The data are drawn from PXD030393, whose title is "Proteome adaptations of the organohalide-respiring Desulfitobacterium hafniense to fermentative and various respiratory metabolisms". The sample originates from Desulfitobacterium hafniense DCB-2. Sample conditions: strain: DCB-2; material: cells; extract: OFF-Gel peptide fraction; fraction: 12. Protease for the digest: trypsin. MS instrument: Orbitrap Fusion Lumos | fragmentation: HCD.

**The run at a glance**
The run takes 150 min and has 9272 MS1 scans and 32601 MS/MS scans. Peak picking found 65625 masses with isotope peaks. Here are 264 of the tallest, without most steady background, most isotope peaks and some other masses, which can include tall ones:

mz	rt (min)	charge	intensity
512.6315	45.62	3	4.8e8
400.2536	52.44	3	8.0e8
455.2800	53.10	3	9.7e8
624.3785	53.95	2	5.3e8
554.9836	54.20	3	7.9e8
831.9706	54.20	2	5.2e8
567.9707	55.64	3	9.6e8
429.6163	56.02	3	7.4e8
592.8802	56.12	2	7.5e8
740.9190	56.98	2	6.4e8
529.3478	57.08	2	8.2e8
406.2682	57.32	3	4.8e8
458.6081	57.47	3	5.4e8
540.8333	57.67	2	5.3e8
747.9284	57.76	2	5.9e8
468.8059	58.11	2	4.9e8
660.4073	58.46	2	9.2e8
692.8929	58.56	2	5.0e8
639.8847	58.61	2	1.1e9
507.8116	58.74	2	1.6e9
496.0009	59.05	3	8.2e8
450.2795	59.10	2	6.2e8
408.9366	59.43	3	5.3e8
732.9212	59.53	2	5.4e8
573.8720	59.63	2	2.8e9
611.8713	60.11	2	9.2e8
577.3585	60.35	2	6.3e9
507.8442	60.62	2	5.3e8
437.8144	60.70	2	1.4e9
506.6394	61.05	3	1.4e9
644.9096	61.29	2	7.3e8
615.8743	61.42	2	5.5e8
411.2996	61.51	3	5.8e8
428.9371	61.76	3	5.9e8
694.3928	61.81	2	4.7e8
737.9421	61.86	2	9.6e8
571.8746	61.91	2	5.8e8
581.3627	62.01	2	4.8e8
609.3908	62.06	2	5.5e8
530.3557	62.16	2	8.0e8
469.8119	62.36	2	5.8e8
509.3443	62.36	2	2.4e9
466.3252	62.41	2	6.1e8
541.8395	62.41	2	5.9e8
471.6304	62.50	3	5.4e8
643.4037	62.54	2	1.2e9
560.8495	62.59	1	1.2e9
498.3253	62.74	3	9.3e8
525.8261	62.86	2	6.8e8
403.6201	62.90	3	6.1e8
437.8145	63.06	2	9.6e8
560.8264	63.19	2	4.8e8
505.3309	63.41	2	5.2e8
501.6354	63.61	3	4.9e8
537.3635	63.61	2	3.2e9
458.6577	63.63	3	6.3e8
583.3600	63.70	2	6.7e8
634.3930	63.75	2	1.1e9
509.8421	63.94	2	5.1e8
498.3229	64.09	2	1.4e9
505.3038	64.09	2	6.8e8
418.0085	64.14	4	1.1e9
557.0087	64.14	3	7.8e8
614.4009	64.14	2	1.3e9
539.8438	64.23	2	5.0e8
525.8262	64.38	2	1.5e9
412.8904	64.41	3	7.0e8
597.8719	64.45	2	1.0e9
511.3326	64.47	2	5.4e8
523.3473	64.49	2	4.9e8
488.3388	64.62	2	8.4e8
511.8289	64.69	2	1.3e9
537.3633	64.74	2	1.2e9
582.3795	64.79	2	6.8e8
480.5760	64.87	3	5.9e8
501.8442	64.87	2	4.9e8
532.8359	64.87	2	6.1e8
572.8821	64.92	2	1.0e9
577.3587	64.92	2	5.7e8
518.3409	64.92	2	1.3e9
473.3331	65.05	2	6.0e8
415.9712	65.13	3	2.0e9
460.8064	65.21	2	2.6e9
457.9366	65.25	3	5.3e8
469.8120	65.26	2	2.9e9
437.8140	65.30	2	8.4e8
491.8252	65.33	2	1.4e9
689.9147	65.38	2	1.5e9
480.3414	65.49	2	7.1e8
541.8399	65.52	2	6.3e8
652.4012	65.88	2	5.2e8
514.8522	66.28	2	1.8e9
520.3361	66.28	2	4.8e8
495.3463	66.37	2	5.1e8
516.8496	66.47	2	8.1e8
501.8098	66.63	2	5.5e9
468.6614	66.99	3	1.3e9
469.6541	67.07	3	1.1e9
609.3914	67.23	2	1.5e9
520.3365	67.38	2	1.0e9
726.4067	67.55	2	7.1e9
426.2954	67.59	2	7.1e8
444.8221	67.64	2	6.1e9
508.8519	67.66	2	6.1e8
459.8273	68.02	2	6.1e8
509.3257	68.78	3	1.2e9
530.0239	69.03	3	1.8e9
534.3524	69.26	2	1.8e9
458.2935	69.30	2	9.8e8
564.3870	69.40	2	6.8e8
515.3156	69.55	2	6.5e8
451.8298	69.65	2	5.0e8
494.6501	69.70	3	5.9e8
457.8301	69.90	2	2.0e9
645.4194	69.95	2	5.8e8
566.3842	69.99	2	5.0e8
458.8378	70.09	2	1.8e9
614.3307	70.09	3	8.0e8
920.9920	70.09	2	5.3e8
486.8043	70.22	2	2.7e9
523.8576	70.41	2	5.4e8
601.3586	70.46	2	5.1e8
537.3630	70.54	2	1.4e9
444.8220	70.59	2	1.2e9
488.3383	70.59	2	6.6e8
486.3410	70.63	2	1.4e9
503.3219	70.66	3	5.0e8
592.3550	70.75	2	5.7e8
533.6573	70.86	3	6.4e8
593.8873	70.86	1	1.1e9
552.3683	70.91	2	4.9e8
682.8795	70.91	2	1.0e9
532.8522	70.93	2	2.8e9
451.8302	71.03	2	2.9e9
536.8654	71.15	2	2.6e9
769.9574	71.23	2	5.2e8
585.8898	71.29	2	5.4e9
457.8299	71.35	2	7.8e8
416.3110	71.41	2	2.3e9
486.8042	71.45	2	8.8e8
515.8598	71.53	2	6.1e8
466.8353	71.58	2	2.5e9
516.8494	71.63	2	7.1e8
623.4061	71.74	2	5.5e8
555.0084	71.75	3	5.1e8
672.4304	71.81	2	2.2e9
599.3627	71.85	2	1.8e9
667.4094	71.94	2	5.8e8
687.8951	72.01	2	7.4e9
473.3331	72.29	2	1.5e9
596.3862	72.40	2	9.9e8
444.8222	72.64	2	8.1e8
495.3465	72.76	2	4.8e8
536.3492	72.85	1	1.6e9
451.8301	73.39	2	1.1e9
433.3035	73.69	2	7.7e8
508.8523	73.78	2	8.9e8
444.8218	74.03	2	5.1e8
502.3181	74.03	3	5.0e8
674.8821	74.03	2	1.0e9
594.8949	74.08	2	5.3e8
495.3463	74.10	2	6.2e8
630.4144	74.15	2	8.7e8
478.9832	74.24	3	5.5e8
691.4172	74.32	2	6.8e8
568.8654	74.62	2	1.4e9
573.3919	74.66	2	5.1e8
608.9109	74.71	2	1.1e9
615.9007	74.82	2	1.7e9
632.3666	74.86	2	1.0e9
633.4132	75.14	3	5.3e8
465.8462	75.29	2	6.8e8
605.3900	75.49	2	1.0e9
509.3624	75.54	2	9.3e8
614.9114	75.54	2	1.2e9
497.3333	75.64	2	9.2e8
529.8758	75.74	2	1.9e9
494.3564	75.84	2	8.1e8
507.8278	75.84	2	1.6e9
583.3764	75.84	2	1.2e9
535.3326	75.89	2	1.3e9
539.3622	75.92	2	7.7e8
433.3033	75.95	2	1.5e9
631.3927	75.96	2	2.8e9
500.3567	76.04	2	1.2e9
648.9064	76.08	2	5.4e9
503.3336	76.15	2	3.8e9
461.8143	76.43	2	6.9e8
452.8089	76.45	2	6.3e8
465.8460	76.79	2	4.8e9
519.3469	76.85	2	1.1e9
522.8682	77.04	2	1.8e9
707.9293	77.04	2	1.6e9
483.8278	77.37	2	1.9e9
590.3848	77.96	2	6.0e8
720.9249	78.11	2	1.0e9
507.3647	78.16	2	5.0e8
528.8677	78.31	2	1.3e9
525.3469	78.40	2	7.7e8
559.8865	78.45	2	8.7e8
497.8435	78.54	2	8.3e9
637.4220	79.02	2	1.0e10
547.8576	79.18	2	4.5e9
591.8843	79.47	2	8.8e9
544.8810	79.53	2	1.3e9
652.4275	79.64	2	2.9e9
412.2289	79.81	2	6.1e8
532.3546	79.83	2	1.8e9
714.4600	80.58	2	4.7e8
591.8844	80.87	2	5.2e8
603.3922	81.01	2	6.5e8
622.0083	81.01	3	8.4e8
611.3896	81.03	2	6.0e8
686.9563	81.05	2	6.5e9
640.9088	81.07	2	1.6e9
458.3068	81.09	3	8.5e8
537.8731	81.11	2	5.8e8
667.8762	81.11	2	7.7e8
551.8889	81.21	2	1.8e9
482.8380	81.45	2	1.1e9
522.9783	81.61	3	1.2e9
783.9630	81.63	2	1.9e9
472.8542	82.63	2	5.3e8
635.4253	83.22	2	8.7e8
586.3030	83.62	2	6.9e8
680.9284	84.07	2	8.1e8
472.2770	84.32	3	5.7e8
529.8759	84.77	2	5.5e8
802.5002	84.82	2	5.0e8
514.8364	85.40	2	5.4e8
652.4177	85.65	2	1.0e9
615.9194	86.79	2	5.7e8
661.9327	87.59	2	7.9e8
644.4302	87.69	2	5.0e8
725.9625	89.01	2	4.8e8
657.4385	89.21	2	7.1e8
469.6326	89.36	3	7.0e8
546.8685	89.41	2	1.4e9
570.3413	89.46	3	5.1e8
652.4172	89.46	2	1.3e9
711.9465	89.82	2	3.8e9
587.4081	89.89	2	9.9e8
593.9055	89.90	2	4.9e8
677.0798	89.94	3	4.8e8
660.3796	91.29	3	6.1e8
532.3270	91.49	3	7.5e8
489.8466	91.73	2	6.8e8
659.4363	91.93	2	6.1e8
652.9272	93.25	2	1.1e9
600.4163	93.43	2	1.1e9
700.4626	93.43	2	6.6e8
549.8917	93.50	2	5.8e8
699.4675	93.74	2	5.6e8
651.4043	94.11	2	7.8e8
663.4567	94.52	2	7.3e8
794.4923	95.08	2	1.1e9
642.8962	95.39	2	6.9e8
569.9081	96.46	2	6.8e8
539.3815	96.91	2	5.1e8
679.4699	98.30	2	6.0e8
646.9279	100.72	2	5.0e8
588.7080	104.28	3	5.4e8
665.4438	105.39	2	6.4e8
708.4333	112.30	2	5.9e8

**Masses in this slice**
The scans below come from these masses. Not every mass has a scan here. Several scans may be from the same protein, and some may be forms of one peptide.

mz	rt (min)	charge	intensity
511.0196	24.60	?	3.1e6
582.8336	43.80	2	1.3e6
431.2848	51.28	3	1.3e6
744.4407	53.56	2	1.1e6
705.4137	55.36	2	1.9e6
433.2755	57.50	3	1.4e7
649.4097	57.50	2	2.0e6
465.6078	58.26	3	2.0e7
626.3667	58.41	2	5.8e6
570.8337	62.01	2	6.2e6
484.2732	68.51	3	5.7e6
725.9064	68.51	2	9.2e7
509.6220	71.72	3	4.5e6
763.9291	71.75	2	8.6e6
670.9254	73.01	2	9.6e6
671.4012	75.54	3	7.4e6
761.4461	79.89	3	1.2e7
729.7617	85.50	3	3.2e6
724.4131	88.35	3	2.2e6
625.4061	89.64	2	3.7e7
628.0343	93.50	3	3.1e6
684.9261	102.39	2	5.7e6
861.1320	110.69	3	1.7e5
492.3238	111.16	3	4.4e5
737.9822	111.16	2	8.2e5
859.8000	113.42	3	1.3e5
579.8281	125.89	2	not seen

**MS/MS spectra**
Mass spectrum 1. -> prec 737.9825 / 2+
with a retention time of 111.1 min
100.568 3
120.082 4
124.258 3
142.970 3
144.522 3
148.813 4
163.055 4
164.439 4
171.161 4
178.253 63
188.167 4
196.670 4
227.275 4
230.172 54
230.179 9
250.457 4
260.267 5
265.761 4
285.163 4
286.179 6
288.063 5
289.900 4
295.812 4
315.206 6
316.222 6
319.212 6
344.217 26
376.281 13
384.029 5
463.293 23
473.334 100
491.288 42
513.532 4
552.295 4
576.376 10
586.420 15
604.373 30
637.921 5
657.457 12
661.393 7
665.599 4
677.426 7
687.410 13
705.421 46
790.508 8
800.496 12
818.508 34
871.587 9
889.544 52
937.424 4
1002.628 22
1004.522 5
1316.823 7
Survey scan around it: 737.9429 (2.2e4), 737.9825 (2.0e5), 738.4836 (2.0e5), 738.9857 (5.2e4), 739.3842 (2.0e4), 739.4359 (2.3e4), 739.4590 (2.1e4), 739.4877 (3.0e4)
Explained peaks: y1 at 376.281 | y2 at 473.334 | y3 at 586.420 | y4 at 657.457 | y6 at 871.587 | b1 at 344.217 | b2 at 491.288 | b3 at 604.373 | b4 at 705.421 | b5 at 818.508 | b6 at 889.544 | b7 at 1002.628 | b4-18 at 687.410 | b5-18 at 800.496 | a1 at 316.222 | a2 at 463.293 | a3 at 576.376 | a4 at 677.426 | a5 at 790.508 | internal TIA at 286.179 | imm. F at 120.082 | intact tag at 230.172
Top hit: [+229.1629]-NFLTIALPK[+229.1629] 99%
Source protein: ATP phosphoribosyltransferase (hisG, B8FP18)

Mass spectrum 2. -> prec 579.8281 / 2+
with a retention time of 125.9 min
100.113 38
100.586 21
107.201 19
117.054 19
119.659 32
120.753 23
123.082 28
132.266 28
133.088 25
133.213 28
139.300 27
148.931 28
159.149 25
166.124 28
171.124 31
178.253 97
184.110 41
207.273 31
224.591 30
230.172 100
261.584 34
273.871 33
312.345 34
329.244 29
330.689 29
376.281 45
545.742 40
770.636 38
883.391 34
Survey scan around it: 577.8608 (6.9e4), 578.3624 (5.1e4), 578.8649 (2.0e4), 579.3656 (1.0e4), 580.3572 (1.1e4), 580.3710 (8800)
Explained peaks: no ion series assigned
Top hit: not identified

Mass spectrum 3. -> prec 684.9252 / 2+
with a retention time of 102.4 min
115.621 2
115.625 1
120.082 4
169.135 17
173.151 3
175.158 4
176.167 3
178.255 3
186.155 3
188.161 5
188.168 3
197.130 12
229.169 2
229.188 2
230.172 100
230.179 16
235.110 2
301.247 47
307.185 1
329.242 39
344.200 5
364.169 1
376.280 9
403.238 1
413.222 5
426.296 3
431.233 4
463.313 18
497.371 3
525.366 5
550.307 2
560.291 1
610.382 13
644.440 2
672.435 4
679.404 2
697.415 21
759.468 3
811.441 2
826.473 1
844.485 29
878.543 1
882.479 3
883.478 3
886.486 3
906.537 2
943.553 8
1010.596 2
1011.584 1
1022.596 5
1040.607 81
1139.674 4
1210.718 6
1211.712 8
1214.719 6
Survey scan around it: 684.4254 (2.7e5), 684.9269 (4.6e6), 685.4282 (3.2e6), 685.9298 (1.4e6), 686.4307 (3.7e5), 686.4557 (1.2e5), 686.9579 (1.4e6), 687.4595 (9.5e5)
Explained peaks: y1 at 376.280 | y2 at 463.313 | y3 at 610.382 | y4 at 697.415 | y5 at 844.485 | y6 at 943.553 | y7 at 1040.607 | b1 at 329.242 | b2 at 426.296 | b3 at 525.366 | b4 at 672.435 | b5 at 759.468 | b6 at 906.537 | y4-18 at 679.404 | y5-18 at 826.473 | y7-18 at 1022.596 | a1 at 301.247 | a3 at 497.371 | a4 at 644.440 | a6 at 878.543 | internal PV-28 at 169.135 | internal PV at 197.130 | internal FS at 235.110 | internal PVF at 344.200 | internal PVFS at 431.233 | imm. F at 120.082 | intact tag at 230.172
Top hit: [+229.1629]-VPVFSFSK[+229.1629] 99%
Source protein: Carbamoyl phosphate synthase large chain (carB, B8FT10)

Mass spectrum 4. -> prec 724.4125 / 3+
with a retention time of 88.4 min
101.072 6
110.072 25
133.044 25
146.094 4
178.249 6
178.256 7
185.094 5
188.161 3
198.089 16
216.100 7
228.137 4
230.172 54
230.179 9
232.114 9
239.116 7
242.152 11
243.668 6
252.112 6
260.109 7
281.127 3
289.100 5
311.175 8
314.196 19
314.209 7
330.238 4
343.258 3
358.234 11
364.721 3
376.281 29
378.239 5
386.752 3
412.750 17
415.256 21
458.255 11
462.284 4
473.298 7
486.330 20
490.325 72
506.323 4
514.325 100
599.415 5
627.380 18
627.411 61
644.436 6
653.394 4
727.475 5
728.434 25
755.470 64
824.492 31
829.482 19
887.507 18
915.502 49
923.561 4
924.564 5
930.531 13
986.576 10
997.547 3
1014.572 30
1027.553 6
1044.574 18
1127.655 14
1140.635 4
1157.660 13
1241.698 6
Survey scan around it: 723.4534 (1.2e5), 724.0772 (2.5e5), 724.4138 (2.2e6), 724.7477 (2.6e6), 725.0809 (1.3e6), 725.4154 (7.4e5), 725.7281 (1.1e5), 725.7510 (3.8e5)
Explained peaks: y1 at 376.281 | y2 at 490.325 | y3 at 627.380 | y3^2+ at 314.196 | y4 at 728.434 | y4^2+ at 364.721 | y5 at 829.482 | y6 at 930.531 | y7 at 1044.574 | y8 at 1157.660 | b1 at 358.234 | b2 at 415.256 | b3 at 514.325 | b4 at 627.411 | b5 at 755.470 | b6 at 915.502 | b7 at 1014.572 | b8 at 1127.655 | b9 at 1241.698 | y2-17 at 473.298 | y7-17 at 1027.553 | y8-17 at 1140.635 | b7-17 at 997.547 | a1 at 330.238 | a3 at 486.330 | a4 at 599.415 | a5 at 727.475 | a6 at 887.507 | a7 at 986.576 | internal NT-18 at 198.089 | internal NT at 216.100 | internal LN at 228.137 | internal C[+57.0215]V-28 at 232.114 | internal TH at 239.116 | internal IQ at 242.152 | internal HN at 252.112 | internal C[+57.0215]V at 260.109 | internal QC[+57.0215] at 289.100 | imm. Q at 101.072 | imm. H at 110.072 | imm. C(cam) at 133.044 | intact tag at 230.172
Top hit: [+229.1629]-QGVIQC[+57.0215]VLNTTTHNK[+229.1629] 99%
Source protein: Carbamoyl phosphate synthase large chain (carB, B8FT10)

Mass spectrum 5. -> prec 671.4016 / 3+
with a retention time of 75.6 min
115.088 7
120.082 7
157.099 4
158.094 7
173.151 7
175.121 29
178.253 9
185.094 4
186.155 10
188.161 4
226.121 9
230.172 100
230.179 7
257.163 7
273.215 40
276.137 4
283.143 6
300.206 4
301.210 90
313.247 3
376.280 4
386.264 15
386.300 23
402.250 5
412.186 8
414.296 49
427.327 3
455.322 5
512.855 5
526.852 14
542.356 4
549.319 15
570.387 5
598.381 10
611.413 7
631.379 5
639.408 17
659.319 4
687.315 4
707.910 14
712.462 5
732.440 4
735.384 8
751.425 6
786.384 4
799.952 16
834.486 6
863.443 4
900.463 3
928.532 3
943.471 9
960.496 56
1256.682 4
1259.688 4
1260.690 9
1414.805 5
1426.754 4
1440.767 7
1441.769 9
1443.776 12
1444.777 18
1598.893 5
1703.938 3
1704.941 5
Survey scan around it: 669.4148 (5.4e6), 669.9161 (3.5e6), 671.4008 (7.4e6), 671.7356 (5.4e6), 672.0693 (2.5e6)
Explained peaks: y1 at 175.121 | y4 at 402.250 | y5 at 549.319 | y7 at 735.384 | y8 at 863.443 | y9 at 960.496 | y11 at 1414.805 | y11^2+ at 707.910 | y12^2+ at 751.425 | y13 at 1598.893 | y13^2+ at 799.952 | b1 at 301.210 | b2 at 414.296 | b4 at 598.381 | b6^2+ at 526.852 | b8^2+ at 639.408 | b10^2+ at 732.440 | b12^2+ at 834.486 | y1-17 at 158.094 | y2-17 at 257.163 | y9-17 at 943.471 | a1 at 273.215 | a2 at 386.300 | a4 at 570.387 | internal PS-28 at 157.099 | internal PS at 185.094 | internal PQ at 226.121 | internal FGA at 276.137 | internal PQG at 283.143 | internal PQGE at 412.186 | internal PK[+229.1629]-28 at 427.327 | internal PK[+229.1629] at 455.322 | internal SPK[+229.1629] at 542.356 | imm. F at 120.082 | intact tag at 230.172
Top hit: [+229.1629]-AIPSPK[+229.1629]PQGEFGAVR 99%
Source protein: Molybdopterin oxidoreductase (Dhaf_3471, B8FQ28)

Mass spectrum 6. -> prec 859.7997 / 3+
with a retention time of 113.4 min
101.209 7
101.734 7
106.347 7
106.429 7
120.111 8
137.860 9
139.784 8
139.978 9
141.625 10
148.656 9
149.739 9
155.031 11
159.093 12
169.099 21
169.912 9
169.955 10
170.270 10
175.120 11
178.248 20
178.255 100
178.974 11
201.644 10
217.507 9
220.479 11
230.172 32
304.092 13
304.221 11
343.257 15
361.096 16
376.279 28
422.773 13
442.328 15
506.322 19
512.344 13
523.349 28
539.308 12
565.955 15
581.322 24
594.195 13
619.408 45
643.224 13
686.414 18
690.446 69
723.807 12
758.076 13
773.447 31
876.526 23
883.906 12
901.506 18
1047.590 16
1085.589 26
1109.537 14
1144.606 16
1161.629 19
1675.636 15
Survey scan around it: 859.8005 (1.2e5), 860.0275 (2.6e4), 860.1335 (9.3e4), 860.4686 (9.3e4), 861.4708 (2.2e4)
Explained peaks: y1 at 376.279 | y2 at 523.349 | y3 at 686.414 | y4 at 773.447 | y5 at 901.506 | b2 at 506.322 | b3 at 619.408 | b4 at 690.446 | b5 at 876.526 | b7 at 1047.590 | b8 at 1161.629 | y7-64 at 1085.589 | b8-17 at 1144.606 | imm. W at 159.093 | intact tag at 230.172
Top hit: [+229.1629]-YLLAWGNNPAVTM[+15.9949]QSYFK[+229.1629] 98%
Source protein: Molybdopterin oxidoreductase (Dhaf_3471, B8FQ28)

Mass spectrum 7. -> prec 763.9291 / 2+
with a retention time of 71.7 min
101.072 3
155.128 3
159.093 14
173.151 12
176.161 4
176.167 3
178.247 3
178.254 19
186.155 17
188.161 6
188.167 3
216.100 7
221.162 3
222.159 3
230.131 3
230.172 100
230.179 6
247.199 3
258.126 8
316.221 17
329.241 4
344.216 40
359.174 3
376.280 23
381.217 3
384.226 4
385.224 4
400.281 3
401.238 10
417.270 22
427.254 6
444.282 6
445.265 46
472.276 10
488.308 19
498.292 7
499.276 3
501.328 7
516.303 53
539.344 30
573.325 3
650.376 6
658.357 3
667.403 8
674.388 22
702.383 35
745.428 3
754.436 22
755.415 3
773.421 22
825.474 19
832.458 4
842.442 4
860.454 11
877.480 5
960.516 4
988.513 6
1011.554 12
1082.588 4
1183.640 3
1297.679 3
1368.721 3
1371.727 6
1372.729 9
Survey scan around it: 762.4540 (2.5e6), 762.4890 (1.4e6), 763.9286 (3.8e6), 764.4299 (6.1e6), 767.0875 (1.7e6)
Explained peaks: y1 at 376.280 | y2 at 539.344 | y3 at 667.403 | y4 at 754.436 | y5 at 825.474 | y6 at 1011.554 | y7 at 1082.588 | y8 at 1183.640 | b1 at 344.216 | b2 at 445.265 | b3 at 516.303 | b4 at 702.383 | b5 at 773.421 | b6 at 860.454 | b7 at 988.513 | y3-17 at 650.376 | b2-18 at 427.254 | b3-18 at 498.292 | b3-17 at 499.276 | b6-18 at 842.442 | a1 at 316.221 | a2 at 417.270 | a3 at 488.308 | a4 at 674.388 | a5 at 745.428 | a6 at 832.458 | a7 at 960.516 | precursor-17^2+ at 755.415 | internal SQ at 216.100 | internal AW-28 at 230.131 | internal AW at 258.126 | internal TAW at 359.174 | imm. Q at 101.072 | imm. W at 159.093 | intact tag at 230.172
Top hit: [+229.1629]-NTAWASQYK[+229.1629] 99%
Source protein: Molybdopterin oxidoreductase (Dhaf_3471, B8FQ28)

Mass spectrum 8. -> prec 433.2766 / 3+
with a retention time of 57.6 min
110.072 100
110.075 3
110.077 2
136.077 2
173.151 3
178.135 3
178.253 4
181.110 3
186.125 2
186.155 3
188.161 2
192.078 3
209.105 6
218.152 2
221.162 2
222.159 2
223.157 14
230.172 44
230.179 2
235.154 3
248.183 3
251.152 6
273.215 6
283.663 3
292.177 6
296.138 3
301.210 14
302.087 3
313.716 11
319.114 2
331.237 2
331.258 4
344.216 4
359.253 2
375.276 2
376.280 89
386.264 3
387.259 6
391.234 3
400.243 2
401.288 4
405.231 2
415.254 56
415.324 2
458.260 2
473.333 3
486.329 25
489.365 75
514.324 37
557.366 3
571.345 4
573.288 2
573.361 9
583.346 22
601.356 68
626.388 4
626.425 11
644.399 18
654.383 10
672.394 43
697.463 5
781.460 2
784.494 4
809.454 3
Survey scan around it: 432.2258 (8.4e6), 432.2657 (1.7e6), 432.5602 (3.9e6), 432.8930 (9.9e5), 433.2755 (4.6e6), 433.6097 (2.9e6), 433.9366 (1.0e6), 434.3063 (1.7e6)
Explained peaks: y1 at 376.280 | y2 at 489.365 | y3 at 626.425 | y3^2+ at 313.716 | y4 at 697.463 | y5 at 784.494 | b1 at 301.210 | b2 at 415.254 | b3 at 514.324 | b4 at 601.356 | b5 at 672.394 | b6 at 809.454 | b6^2+ at 405.231 | y1-17 at 359.253 | b4-18 at 583.346 | b5-18 at 654.383 | a1 at 273.215 | a2 at 387.259 | a3 at 486.329 | a4 at 573.361 | a5 at 644.399 | a6 at 781.460 | internal AH-28 at 181.110 | internal AH at 209.105 | internal HI-28 at 223.157 | internal HI at 251.152 | internal SAH at 296.138 | imm. H at 110.072 | intact tag at 230.172
Top hit: [+229.1629]-ANVSAHIK[+229.1629] 99%
Source protein: Molybdopterin oxidoreductase (Dhaf_3471, B8FQ28)

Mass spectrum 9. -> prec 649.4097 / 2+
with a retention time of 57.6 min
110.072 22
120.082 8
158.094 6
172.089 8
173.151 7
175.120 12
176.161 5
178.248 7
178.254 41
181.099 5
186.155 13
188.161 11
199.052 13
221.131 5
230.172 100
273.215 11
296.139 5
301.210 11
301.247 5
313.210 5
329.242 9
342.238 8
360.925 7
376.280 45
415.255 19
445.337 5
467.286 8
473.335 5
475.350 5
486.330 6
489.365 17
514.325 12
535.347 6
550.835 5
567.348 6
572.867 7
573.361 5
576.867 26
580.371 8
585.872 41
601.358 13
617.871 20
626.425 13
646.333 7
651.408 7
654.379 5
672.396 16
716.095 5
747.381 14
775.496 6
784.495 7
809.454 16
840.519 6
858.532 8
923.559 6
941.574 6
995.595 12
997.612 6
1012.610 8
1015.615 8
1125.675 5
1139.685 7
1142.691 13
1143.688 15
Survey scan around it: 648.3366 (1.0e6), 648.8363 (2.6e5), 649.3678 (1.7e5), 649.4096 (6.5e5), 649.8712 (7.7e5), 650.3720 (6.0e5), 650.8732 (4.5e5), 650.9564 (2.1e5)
Same neutral mass as scan 8, at another charge and at about the same time. The peaks in common include scan 8's b3, b4, b5, b6, y1, y2, y3 and y5.
Explained peaks: y1 at 376.280 | y2 at 489.365 | y3 at 626.425 | y5 at 784.495 | y7 at 997.612 | b1 at 301.210 | b2 at 415.255 | b3 at 514.325 | b4 at 601.358 | b5 at 672.396 | b6 at 809.454 | b5-18 at 654.379 | a1 at 273.215 | a3 at 486.330 | a4 at 573.361 | internal SAH at 296.139 | imm. H at 110.072 | intact tag at 230.172
Top hit: [+229.1629]-ANVSAHIK[+229.1629] 99%
Source protein: Molybdopterin oxidoreductase (Dhaf_3471, B8FQ28)

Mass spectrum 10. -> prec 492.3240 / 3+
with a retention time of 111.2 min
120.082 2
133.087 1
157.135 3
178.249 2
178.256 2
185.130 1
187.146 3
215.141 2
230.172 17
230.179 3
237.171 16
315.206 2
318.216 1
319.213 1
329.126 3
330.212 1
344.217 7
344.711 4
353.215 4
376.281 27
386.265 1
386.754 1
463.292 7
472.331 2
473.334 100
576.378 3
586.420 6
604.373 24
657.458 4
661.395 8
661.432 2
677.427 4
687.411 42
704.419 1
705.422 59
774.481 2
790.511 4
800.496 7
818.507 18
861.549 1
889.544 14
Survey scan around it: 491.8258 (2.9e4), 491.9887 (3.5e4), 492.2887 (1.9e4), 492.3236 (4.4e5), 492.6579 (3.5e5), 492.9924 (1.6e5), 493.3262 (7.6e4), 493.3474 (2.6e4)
The same neutral mass as scan 1, in a different charge state and at about the same time. The peaks in common include that scan's b3, b4, b5, b6, y1, y2, y3 and y4.
Explained peaks: y1 at 376.281 | y2 at 473.334 | y2^2+ at 237.171 | y3 at 586.420 | y4 at 657.458 | b1 at 344.217 | b3 at 604.373 | b4 at 705.422 | b5 at 818.507 | b6 at 889.544 | b4-18 at 687.411 | b5-18 at 800.496 | a2 at 463.292 | a3 at 576.378 | a4 at 677.427 | a5 at 790.511 | a6 at 861.549 | internal IA-28 at 157.135 | internal IA at 185.130 | internal LT-28 at 187.146 | internal LT at 215.141 | imm. F at 120.082 | intact tag at 230.172
Top hit: [+229.1629]-NFLTIALPK[+229.1629] 99%
Source protein: ATP phosphoribosyltransferase (hisG, B8FP18)

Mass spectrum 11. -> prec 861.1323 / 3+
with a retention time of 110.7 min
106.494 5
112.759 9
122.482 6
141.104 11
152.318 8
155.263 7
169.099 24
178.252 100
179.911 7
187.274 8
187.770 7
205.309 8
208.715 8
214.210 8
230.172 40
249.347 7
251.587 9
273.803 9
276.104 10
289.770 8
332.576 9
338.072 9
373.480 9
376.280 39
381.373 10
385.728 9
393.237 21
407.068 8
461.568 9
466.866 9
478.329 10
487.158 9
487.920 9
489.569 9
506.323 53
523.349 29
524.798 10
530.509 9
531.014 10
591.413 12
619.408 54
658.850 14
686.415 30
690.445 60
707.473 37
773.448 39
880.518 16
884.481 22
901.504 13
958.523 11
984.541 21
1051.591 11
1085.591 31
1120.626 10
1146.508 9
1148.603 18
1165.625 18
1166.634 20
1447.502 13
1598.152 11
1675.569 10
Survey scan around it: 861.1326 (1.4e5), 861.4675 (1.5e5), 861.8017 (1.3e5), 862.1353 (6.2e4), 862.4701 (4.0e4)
Against scan 6, this peptide measures about 4.00 Da heavier. The peaks in common include scan 6's b2, b3, b4, y1, y2, y3, y4 and y5. Shifted by that mass: that scan's b5 to 880.518, b7 to 1051.591, b8 to 1165.625.
Explained peaks: y1 at 376.280 | y2 at 523.349 | y3 at 686.415 | y4 at 773.448 | y5 at 901.504 | b1 at 393.237 | b2 at 506.323 | b3 at 619.408 | b4 at 690.445 | b5 at 880.518 | b7 at 1051.591 | b8 at 1165.625 | y5-17 at 884.481 | y6-64 at 984.541 | y7-64 at 1085.591 | b8-17 at 1148.603 | a2 at 478.329 | a3 at 591.413 | internal PA-28 at 141.104 | internal PA at 169.099 | internal M[+15.9949]Q at 276.104 | intact tag at 230.172 | b8 isotope at 1166.634
Top hit: [+229.1629]-YLLAW[+3.9949]GNNPAVTM[+15.9949]QSYFK[+229.1629] 80%; alternatively [+229.1629]-YLLAW[+3.9949]GNNP[+15.9949]AVTMQSYFK[+229.1629] 10%
The fragments leave the site open.
Source protein: Molybdopterin oxidoreductase (Dhaf_3471, B8FQ28)

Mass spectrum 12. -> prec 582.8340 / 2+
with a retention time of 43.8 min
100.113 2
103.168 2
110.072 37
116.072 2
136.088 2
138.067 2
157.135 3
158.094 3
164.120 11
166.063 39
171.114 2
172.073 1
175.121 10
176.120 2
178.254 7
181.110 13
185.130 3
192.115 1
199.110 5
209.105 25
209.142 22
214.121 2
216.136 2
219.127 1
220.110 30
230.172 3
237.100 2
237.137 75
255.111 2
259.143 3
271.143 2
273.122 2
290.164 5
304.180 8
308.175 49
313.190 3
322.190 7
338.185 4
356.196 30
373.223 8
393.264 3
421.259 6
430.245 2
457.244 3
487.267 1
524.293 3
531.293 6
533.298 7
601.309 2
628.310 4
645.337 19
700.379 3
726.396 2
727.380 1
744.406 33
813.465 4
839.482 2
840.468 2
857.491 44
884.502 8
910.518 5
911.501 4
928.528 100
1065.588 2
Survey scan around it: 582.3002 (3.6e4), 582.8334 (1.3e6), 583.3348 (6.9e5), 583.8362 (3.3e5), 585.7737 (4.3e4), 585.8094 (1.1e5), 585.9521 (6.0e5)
Explained peaks: y1 at 175.121 | y3 at 373.223 | y5 at 531.293 | y6 at 645.337 | y7 at 744.406 | y8 at 857.491 | y9 at 928.528 | y10 at 1065.588 | y10^2+ at 533.298 | b2 at 237.137 | b3 at 308.175 | b4 at 421.259 | y1-17 at 158.094 | y2-17 at 259.143 | y3-17 at 356.196 | y4-17 at 457.244 | y6-17 at 628.310 | y7-18 at 726.396 | y7-17 at 727.380 | y8-18 at 839.482 | y8-17 at 840.468 | y9-18 at 910.518 | y9-17 at 911.501 | y10-18^2+ at 524.293 | b2-18 at 219.127 | b3-18 at 290.164 | b10-17^2+ at 487.267 | a2 at 209.142 | a4 at 393.264 | internal AI-28 at 157.135 | internal TP-28 at 171.114 | internal NG at 172.073 | internal HA-28 at 181.110 | internal AI at 185.130 | internal TP at 199.110 | internal HA at 209.105 | internal VN at 214.121 | internal NGT-18 at 255.111 | internal VNG at 271.143 | internal NGT at 273.122 | internal HAI at 322.190 | imm. H at 110.072
Top hit: VHAIVNGTPTR 99%
Source protein: Large ribosomal subunit protein bL28 (rpmB, B8FS67)

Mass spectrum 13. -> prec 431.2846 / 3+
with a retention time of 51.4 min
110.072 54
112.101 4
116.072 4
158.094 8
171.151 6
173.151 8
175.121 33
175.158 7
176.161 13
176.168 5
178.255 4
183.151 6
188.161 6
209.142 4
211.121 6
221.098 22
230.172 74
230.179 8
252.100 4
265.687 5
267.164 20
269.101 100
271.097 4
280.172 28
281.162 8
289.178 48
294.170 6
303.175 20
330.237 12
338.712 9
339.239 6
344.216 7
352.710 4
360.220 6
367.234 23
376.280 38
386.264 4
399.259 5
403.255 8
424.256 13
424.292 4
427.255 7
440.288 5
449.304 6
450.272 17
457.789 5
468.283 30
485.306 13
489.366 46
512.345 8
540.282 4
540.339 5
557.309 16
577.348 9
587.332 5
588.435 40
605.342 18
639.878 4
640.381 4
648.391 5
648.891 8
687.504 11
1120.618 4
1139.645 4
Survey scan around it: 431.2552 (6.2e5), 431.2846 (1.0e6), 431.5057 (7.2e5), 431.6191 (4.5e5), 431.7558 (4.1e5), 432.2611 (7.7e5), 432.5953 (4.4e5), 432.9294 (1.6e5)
Explained peaks: y1 at 376.280 | y2 at 489.366 | y3 at 588.435 | y4 at 687.504 | b1 at 367.234 | b2 at 468.283 | b3 at 605.342 | b3^2+ at 303.175 | b4^2+ at 352.710 | b2-18 at 450.272 | b3-18 at 587.332 | b3-18^2+ at 294.170 | a1 at 339.239 | a2 at 440.288 | a3 at 577.348 | imm. H at 110.072 | intact tag at 230.172
Top hit: [+229.1629]-HTHVVLK[+229.1629] 99%
Source protein: Formamidopyrimidine-DNA glycosylase (mutM, B8FU83)

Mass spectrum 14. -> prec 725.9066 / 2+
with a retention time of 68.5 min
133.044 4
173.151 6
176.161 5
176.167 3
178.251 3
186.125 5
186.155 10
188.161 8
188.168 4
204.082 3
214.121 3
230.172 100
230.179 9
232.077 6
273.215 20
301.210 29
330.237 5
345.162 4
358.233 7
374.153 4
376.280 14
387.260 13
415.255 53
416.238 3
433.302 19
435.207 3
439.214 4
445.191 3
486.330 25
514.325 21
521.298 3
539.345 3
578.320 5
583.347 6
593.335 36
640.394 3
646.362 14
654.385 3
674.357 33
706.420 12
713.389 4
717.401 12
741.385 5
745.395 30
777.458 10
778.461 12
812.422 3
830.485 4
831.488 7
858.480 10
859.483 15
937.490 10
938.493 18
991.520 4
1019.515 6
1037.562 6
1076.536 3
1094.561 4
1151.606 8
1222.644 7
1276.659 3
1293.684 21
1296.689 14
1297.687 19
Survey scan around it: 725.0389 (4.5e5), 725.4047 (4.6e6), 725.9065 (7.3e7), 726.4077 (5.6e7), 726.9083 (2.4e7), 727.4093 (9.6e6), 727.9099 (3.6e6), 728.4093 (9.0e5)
Explained peaks: y1 at 376.280 | y2 at 433.302 | y3 at 593.335 | y4 at 706.420 | y5 at 777.458 | y6 at 937.490 | b1 at 301.210 | b2 at 415.255 | b3 at 514.325 | b4 at 674.357 | b5 at 745.395 | b6 at 858.480 | a1 at 273.215 | a2 at 387.260 | a3 at 486.330 | a4 at 646.362 | a6 at 830.485 | precursor-17^2+ at 717.401 | internal NV-28 at 186.125 | internal C[+57.0215]A-28 at 204.082 | internal NV at 214.121 | internal C[+57.0215]A at 232.077 | internal C[+57.0215]AI at 345.162 | internal NVC[+57.0215] at 374.153 | internal NVC[+57.0215]A at 445.191 | imm. C(cam) at 133.044 | intact tag at 230.172
Top hit: [+229.1629]-ANVC[+57.0215]AIC[+57.0215]GK[+229.1629] 99%
Source protein: Large ribosomal subunit protein bL28 (rpmB, B8FS67)

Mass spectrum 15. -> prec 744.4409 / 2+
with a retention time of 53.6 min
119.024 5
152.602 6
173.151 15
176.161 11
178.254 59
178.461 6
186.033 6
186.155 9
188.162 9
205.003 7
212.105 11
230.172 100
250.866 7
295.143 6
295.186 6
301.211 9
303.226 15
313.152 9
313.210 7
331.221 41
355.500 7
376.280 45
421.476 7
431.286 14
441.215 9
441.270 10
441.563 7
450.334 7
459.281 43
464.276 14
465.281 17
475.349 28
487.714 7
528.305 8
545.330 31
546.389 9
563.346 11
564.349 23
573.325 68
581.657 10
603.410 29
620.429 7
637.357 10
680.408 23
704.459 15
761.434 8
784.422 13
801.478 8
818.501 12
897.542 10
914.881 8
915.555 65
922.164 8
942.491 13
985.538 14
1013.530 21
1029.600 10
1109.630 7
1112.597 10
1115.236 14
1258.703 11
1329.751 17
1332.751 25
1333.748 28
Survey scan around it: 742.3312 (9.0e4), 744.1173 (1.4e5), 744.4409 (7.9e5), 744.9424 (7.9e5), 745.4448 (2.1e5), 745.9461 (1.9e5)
Explained peaks: y1 at 376.280 | y2 at 475.349 | y3 at 546.389 | y4 at 603.410 | y5 at 704.459 | y6 at 818.501 | y7 at 915.555 | y8 at 1029.600 | b1 at 331.221 | b2 at 459.281 | b3 at 573.325 | b5 at 784.422 | b7 at 942.491 | b8 at 1013.530 | b9 at 1112.597 | y6-17 at 801.478 | y7-18 at 897.542 | b2-18 at 441.270 | a1 at 303.226 | a2 at 431.286 | a3 at 545.330 | a8 at 985.538 | internal NP at 212.105 | internal PNT-18 at 295.143 | internal PNT at 313.152 | internal PNTGA at 441.215 | intact tag at 230.172
Top hit: [+229.1629]-TQNPNTGAVK[+229.1629] 99%
Source protein: Molybdopterin oxidoreductase (Dhaf_3471, B8FQ28)

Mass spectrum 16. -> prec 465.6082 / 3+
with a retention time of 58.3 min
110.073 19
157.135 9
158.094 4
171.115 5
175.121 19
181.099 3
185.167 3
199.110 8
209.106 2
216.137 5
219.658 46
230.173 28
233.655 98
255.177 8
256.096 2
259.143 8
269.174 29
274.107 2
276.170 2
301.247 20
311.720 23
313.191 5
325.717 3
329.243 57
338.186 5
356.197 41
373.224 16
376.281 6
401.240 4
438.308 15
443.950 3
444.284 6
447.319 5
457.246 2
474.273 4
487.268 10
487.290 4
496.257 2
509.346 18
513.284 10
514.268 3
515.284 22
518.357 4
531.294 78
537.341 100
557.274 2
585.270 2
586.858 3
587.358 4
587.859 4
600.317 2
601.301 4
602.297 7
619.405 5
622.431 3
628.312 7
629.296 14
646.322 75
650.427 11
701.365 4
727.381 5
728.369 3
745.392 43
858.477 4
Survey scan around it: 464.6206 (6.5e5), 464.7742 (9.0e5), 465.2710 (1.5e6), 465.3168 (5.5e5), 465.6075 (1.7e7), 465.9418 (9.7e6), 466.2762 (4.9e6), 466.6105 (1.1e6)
Compared with scan 12, the neutral mass is about 230.15 Da heavier. Recurring here: that scan's y1, y3 and y5.
Explained peaks: y1 at 175.121 | y2 at 276.170 | y3 at 373.224 | y4 at 474.273 | y5 at 531.294 | y6 at 646.322 | y7 at 745.392 | y8 at 858.477 | b1 at 329.243 | b2^2+ at 233.655 | b3 at 537.341 | b3^2+ at 269.174 | b4 at 650.427 | b4^2+ at 325.717 | y1-17 at 158.094 | y2-17 at 259.143 | y3-17 at 356.197 | y4-17 at 457.246 | y5-18 at 513.284 | y5-17 at 514.268 | y6-18 at 628.312 | y6-17 at 629.296 | y7-18 at 727.381 | y7-17 at 728.369 | a1 at 301.247 | a2 at 438.308 | a3 at 509.346 | a4 at 622.431 | internal TP-28 at 171.115 | internal TP-18 at 181.099 | internal TP at 199.110 | internal HA at 209.106 | internal N[+0.9840]GT-18 at 256.096 | internal N[+0.9840]GT at 274.107 | imm. H at 110.073 | intact tag at 230.173
Top hit: [+229.1629]-VHAIVN[+0.9840]GTPTR 99%
Source protein: Large ribosomal subunit protein bL28 (rpmB, B8FS67)

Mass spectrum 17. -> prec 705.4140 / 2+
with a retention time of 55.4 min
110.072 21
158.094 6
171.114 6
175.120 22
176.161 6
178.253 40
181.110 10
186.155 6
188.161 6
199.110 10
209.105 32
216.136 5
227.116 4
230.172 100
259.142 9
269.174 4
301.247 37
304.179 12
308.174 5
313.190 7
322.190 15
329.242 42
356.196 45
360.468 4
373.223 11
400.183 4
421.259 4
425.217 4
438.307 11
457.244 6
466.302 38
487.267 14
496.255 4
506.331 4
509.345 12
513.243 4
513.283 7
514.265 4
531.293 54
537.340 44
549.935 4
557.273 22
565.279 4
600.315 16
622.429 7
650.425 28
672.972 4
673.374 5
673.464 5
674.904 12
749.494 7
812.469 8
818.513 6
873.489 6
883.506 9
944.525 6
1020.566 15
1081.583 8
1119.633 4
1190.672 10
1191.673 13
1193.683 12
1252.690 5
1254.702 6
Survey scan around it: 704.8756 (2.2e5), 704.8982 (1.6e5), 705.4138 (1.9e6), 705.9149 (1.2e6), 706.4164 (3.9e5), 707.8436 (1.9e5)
Explained peaks: no ion series assigned
Top hit: no peptide assigned

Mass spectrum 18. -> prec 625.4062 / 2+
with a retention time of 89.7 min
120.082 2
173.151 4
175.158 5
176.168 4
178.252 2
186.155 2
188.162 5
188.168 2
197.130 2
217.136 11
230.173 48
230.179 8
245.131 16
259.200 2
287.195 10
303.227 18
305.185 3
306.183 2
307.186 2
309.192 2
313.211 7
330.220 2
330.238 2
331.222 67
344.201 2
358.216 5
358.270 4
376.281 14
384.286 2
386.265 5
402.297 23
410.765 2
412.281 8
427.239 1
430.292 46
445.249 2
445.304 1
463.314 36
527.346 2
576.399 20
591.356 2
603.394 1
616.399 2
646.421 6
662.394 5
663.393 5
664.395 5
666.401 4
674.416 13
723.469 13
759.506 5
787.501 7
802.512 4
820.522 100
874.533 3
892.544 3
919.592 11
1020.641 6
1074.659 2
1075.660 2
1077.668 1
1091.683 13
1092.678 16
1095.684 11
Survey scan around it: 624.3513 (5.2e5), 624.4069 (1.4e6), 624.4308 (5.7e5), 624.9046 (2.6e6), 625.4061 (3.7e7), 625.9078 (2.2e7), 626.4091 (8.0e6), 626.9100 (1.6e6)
Explained peaks: y1 at 376.281 | y2 at 463.314 | y3 at 576.399 | y4 at 723.469 | y5 at 820.522 | y5^2+ at 410.765 | y6 at 919.592 | b1 at 331.222 | b2 at 430.292 | b3 at 527.346 | b4 at 674.416 | b5 at 787.501 | b6 at 874.533 | y1-18 at 358.270 | y2-18 at 445.304 | y5-18 at 802.512 | b2-18 at 412.281 | a1 at 303.227 | a2 at 402.297 | a4 at 646.421 | a5 at 759.506 | precursor-18^2+ at 616.399 | internal VP at 197.130 | internal PF-28 at 217.136 | internal PF at 245.131 | internal VPF at 344.201 | internal PFI at 358.216 | internal PFIS at 445.249 | imm. F at 120.082 | intact tag at 230.173
Top hit: [+229.1629]-TVPFISK[+229.1629] 99%
Source protein: Carbamoyl phosphate synthase large chain (carB, B8FT10)

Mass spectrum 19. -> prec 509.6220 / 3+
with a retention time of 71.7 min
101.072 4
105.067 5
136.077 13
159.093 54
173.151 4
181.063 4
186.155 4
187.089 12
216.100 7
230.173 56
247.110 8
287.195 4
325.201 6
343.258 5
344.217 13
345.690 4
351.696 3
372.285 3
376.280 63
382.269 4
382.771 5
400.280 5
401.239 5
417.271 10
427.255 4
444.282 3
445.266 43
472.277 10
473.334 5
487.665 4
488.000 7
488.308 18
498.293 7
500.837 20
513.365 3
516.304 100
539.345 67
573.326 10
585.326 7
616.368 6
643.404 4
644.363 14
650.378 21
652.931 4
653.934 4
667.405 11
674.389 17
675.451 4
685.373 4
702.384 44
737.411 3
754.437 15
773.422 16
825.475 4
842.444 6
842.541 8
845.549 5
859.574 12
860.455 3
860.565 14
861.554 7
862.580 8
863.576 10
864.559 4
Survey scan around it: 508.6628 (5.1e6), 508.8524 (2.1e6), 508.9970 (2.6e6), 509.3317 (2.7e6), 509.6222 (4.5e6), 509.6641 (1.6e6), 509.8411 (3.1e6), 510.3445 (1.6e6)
The same neutral mass as scan 7, in a different charge state and at about the same time. Recurring here: that scan's b4, b5, b6, y1, y2, y3, y4 and y5.
Explained peaks: y1 at 376.280 | y2 at 539.345 | y3 at 667.405 | y4 at 754.437 | y5 at 825.475 | b1 at 344.217 | b2 at 445.266 | b3 at 516.304 | b4 at 702.384 | b5 at 773.422 | b6 at 860.455 | y3-17 at 650.378 | y4-17 at 737.411 | b2-18 at 427.255 | b3-18 at 498.293 | b6-18 at 842.444 | a2 at 417.271 | a3 at 488.308 | a4 at 674.389 | internal SQ at 216.100 | imm. Q at 101.072 | imm. Y at 136.077 | imm. W at 159.093 | intact tag at 230.173
Top hit: [+229.1629]-NTAWASQYK[+229.1629] 99%
Source protein: Molybdopterin oxidoreductase (Dhaf_3471, B8FQ28)

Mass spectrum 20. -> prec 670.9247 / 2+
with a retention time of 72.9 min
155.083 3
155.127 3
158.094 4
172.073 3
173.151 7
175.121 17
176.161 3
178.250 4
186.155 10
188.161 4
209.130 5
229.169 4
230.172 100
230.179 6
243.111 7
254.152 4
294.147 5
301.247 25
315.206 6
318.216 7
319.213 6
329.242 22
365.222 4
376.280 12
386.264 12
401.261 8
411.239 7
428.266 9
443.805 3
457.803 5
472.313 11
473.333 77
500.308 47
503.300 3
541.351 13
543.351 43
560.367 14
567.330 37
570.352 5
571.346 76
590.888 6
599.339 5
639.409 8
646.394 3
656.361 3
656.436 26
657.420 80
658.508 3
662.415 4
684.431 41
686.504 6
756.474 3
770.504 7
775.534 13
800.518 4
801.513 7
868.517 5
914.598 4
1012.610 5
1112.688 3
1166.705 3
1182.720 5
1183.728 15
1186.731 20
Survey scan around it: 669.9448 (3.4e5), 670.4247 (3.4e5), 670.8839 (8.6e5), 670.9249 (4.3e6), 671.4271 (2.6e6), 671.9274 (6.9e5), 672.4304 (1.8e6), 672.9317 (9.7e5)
Explained peaks: y1 at 376.280 | y2 at 473.333 | y3 at 560.367 | y4 at 657.420 | y5 at 770.504 | y8 at 1012.610 | b1 at 329.242 | b2 at 386.264 | b3 at 500.308 | b4 at 571.346 | b5 at 684.431 | b7 at 868.517 | y4-18 at 639.409 | a1 at 301.247 | a3 at 472.313 | a4 at 543.351 | a5 at 656.436 | precursor-17^2+ at 662.415 | internal GN at 172.073 | internal GNA at 243.111 | intact tag at 230.172
Top hit: [+229.1629]-VGNAIPSPK[+229.1629] 99%
Source protein: Molybdopterin oxidoreductase (Dhaf_3471, B8FQ28)

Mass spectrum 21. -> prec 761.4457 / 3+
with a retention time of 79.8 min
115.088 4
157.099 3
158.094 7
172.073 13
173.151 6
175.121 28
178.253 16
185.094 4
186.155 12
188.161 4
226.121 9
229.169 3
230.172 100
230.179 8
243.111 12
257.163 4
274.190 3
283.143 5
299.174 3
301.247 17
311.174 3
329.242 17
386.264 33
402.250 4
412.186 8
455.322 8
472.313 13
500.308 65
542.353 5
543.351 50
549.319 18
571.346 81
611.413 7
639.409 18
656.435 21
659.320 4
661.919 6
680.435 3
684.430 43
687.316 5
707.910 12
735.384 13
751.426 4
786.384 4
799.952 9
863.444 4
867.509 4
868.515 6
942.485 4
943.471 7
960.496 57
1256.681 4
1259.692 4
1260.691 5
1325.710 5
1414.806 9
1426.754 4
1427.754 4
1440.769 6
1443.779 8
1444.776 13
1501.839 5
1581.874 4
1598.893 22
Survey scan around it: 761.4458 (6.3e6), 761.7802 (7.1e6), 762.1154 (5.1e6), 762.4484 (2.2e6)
Relative to scan 5, this peptide measures about 270.13 Da heavier. Recurring here: scan 5's y7, y8, y9, y11, y11^2+, y12^2+, y13 and y13^2+. Shifted by that mass, divided by the ion's charge: that scan's b1 to 571.346 (b4 here), b2 to 684.430 (b5 here), b4 to 868.515 (b7 here), b6^2+ to 661.919 (b9^2+ here), b10^2+ to 867.509 (b13^2+ here).
Explained peaks: y1 at 175.121 | y2 at 274.190 | y4 at 402.250 | y5 at 549.319 | y7 at 735.384 | y8 at 863.444 | y9 at 960.496 | y11 at 1414.806 | y11^2+ at 707.910 | y12 at 1501.839 | y12^2+ at 751.426 | y13 at 1598.893 | y13^2+ at 799.952 | b1 at 329.242 | b2 at 386.264 | b3 at 500.308 | b4 at 571.346 | b5 at 684.430 | b7 at 868.515 | b9^2+ at 661.919 | b13^2+ at 867.509 | y1-17 at 158.094 | y2-17 at 257.163 | y9-18 at 942.485 | y9-17 at 943.471 | y13-17 at 1581.874 | a1 at 301.247 | a3 at 472.313 | a4 at 543.351 | a5 at 656.435 | internal PS-28 at 157.099 | internal GN at 172.073 | internal PS at 185.094 | internal PQ at 226.121 | internal GNA at 243.111 | internal PQG at 283.143 | internal NAI at 299.174 | internal PQGE at 412.186 | internal PK[+229.1629] at 455.322 | internal SPK[+229.1629] at 542.353 | internal PSPK[+229.1629] at 639.409 | internal PK[+229.1629]PQ at 680.435 | intact tag at 230.172
Top hit: [+229.1629]-VGNAIPSPK[+229.1629]PQGEFGAVR 99%
Source protein: Molybdopterin oxidoreductase (Dhaf_3471, B8FQ28)

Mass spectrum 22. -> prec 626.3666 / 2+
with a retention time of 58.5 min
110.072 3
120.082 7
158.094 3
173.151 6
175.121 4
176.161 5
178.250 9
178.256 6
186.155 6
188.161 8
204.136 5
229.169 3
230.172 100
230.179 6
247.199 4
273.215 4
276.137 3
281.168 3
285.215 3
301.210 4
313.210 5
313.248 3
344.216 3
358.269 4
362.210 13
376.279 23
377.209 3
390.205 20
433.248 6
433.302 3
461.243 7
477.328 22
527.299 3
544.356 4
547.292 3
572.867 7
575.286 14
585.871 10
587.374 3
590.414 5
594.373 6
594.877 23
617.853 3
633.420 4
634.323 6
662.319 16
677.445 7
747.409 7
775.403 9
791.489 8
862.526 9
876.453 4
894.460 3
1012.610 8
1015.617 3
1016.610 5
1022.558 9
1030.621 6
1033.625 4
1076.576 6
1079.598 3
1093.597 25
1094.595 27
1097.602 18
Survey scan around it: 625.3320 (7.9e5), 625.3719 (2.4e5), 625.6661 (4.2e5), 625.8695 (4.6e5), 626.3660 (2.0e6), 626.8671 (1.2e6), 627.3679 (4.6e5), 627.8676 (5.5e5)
Explained peaks: y1 at 376.279 | y2 at 477.328 | y3 at 590.414 | y4 at 677.445 | y5 at 791.489 | y6 at 862.526 | b1 at 390.205 | b2 at 461.243 | b3 at 575.286 | b4 at 662.319 | b5 at 775.403 | b6 at 876.453 | y1-18 at 358.269 | a1 at 362.210 | a2 at 433.248 | a3 at 547.292 | a4 at 634.323 | a5 at 747.409 | precursor-17^2+ at 617.853 | intact tag at 230.172
Top hit: [+229.1629]-C[+57.0215]ANSLTK[+229.1629] 99%
Source protein: Formamidopyrimidine-DNA glycosylase (mutM, B8FU83)

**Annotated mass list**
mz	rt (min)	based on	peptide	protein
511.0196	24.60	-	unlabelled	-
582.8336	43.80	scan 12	VHAIVNGTPTR	rpmB
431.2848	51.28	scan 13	[+229.1629]-HTHVVLK[+229.1629]	mutM
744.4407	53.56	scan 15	[+229.1629]-TQNPNTGAVK[+229.1629]	Molybdopterin oxidoreductase (B8FQ28)
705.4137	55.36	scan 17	unlabelled	-
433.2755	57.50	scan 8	[+229.1629]-ANVSAHIK[+229.1629]	Molybdopterin oxidoreductase (B8FQ28)
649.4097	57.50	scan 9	[+229.1629]-ANVSAHIK[+229.1629]	Molybdopterin oxidoreductase (B8FQ28)
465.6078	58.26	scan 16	[+229.1629]-VHAIVN[+0.9840]GTPTR	rpmB
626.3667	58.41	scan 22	[+229.1629]-C[+57.0215]ANSLTK[+229.1629]	mutM
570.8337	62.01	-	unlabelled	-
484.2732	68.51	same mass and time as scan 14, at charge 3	[+229.1629]-ANVC[+57.0215]AIC[+57.0215]GK[+229.1629]	rpmB
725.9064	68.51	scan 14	[+229.1629]-ANVC[+57.0215]AIC[+57.0215]GK[+229.1629]	rpmB
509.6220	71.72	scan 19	[+229.1629]-NTAWASQYK[+229.1629]	Molybdopterin oxidoreductase (B8FQ28)
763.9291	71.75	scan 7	[+229.1629]-NTAWASQYK[+229.1629]	Molybdopterin oxidoreductase (B8FQ28)
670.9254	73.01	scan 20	[+229.1629]-VGNAIPSPK[+229.1629]	Molybdopterin oxidoreductase (B8FQ28)
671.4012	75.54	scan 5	[+229.1629]-AIPSPK[+229.1629]PQGEFGAVR	Molybdopterin oxidoreductase (B8FQ28)
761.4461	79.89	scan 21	[+229.1629]-VGNAIPSPK[+229.1629]PQGEFGAVR	Molybdopterin oxidoreductase (B8FQ28)
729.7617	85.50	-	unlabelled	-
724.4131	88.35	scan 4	[+229.1629]-QGVIQC[+57.0215]VLNTTTHNK[+229.1629]	carB
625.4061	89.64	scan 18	[+229.1629]-TVPFISK[+229.1629]	carB
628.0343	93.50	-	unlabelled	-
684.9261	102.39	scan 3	[+229.1629]-VPVFSFSK[+229.1629]	carB
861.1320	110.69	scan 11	[+229.1629]-YLLAW[+3.9949]GNNPAVTM[+15.9949]QSYFK[+229.1629] (site uncertain)	Molybdopterin oxidoreductase (B8FQ28)
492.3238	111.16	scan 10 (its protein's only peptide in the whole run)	[+229.1629]-NFLTIALPK[+229.1629]	hisG (rests on one peptide)
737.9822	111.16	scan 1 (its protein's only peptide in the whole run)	[+229.1629]-NFLTIALPK[+229.1629]	hisG (rests on one peptide)
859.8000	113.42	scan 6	[+229.1629]-YLLAWGNNPAVTM[+15.9949]QSYFK[+229.1629]	Molybdopterin oxidoreductase (B8FQ28)
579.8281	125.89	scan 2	unlabelled	-

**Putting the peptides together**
- Scans 3, 4 and 18: 3 peptides of Carbamoyl phosphate synthase large chain (carB, B8FT10). These scans cover residues 846-852, 891-898 and 1006-1020 of its 1065 residues.
- Scans 5, 6, 7, 8, 9, 11, 15, 19, 20 and 21: 7 peptides of Molybdopterin oxidoreductase (Dhaf_3471, B8FQ28). These scans cover residues 211-228, 341-349, 442-459, 487-496 and 725-732 of its 778 residues.
- Scans 12, 14 and 16: 2 peptides of Large ribosomal subunit protein bL28 (rpmB, B8FS67). These scans cover residues 2-10 and 36-46 of its 63 residues.
- Scans 13 and 22: 2 peptides of Formamidopyrimidine-DNA glycosylase (mutM, B8FU83). These scans cover residues 93-99 and 190-196 of its 273 residues.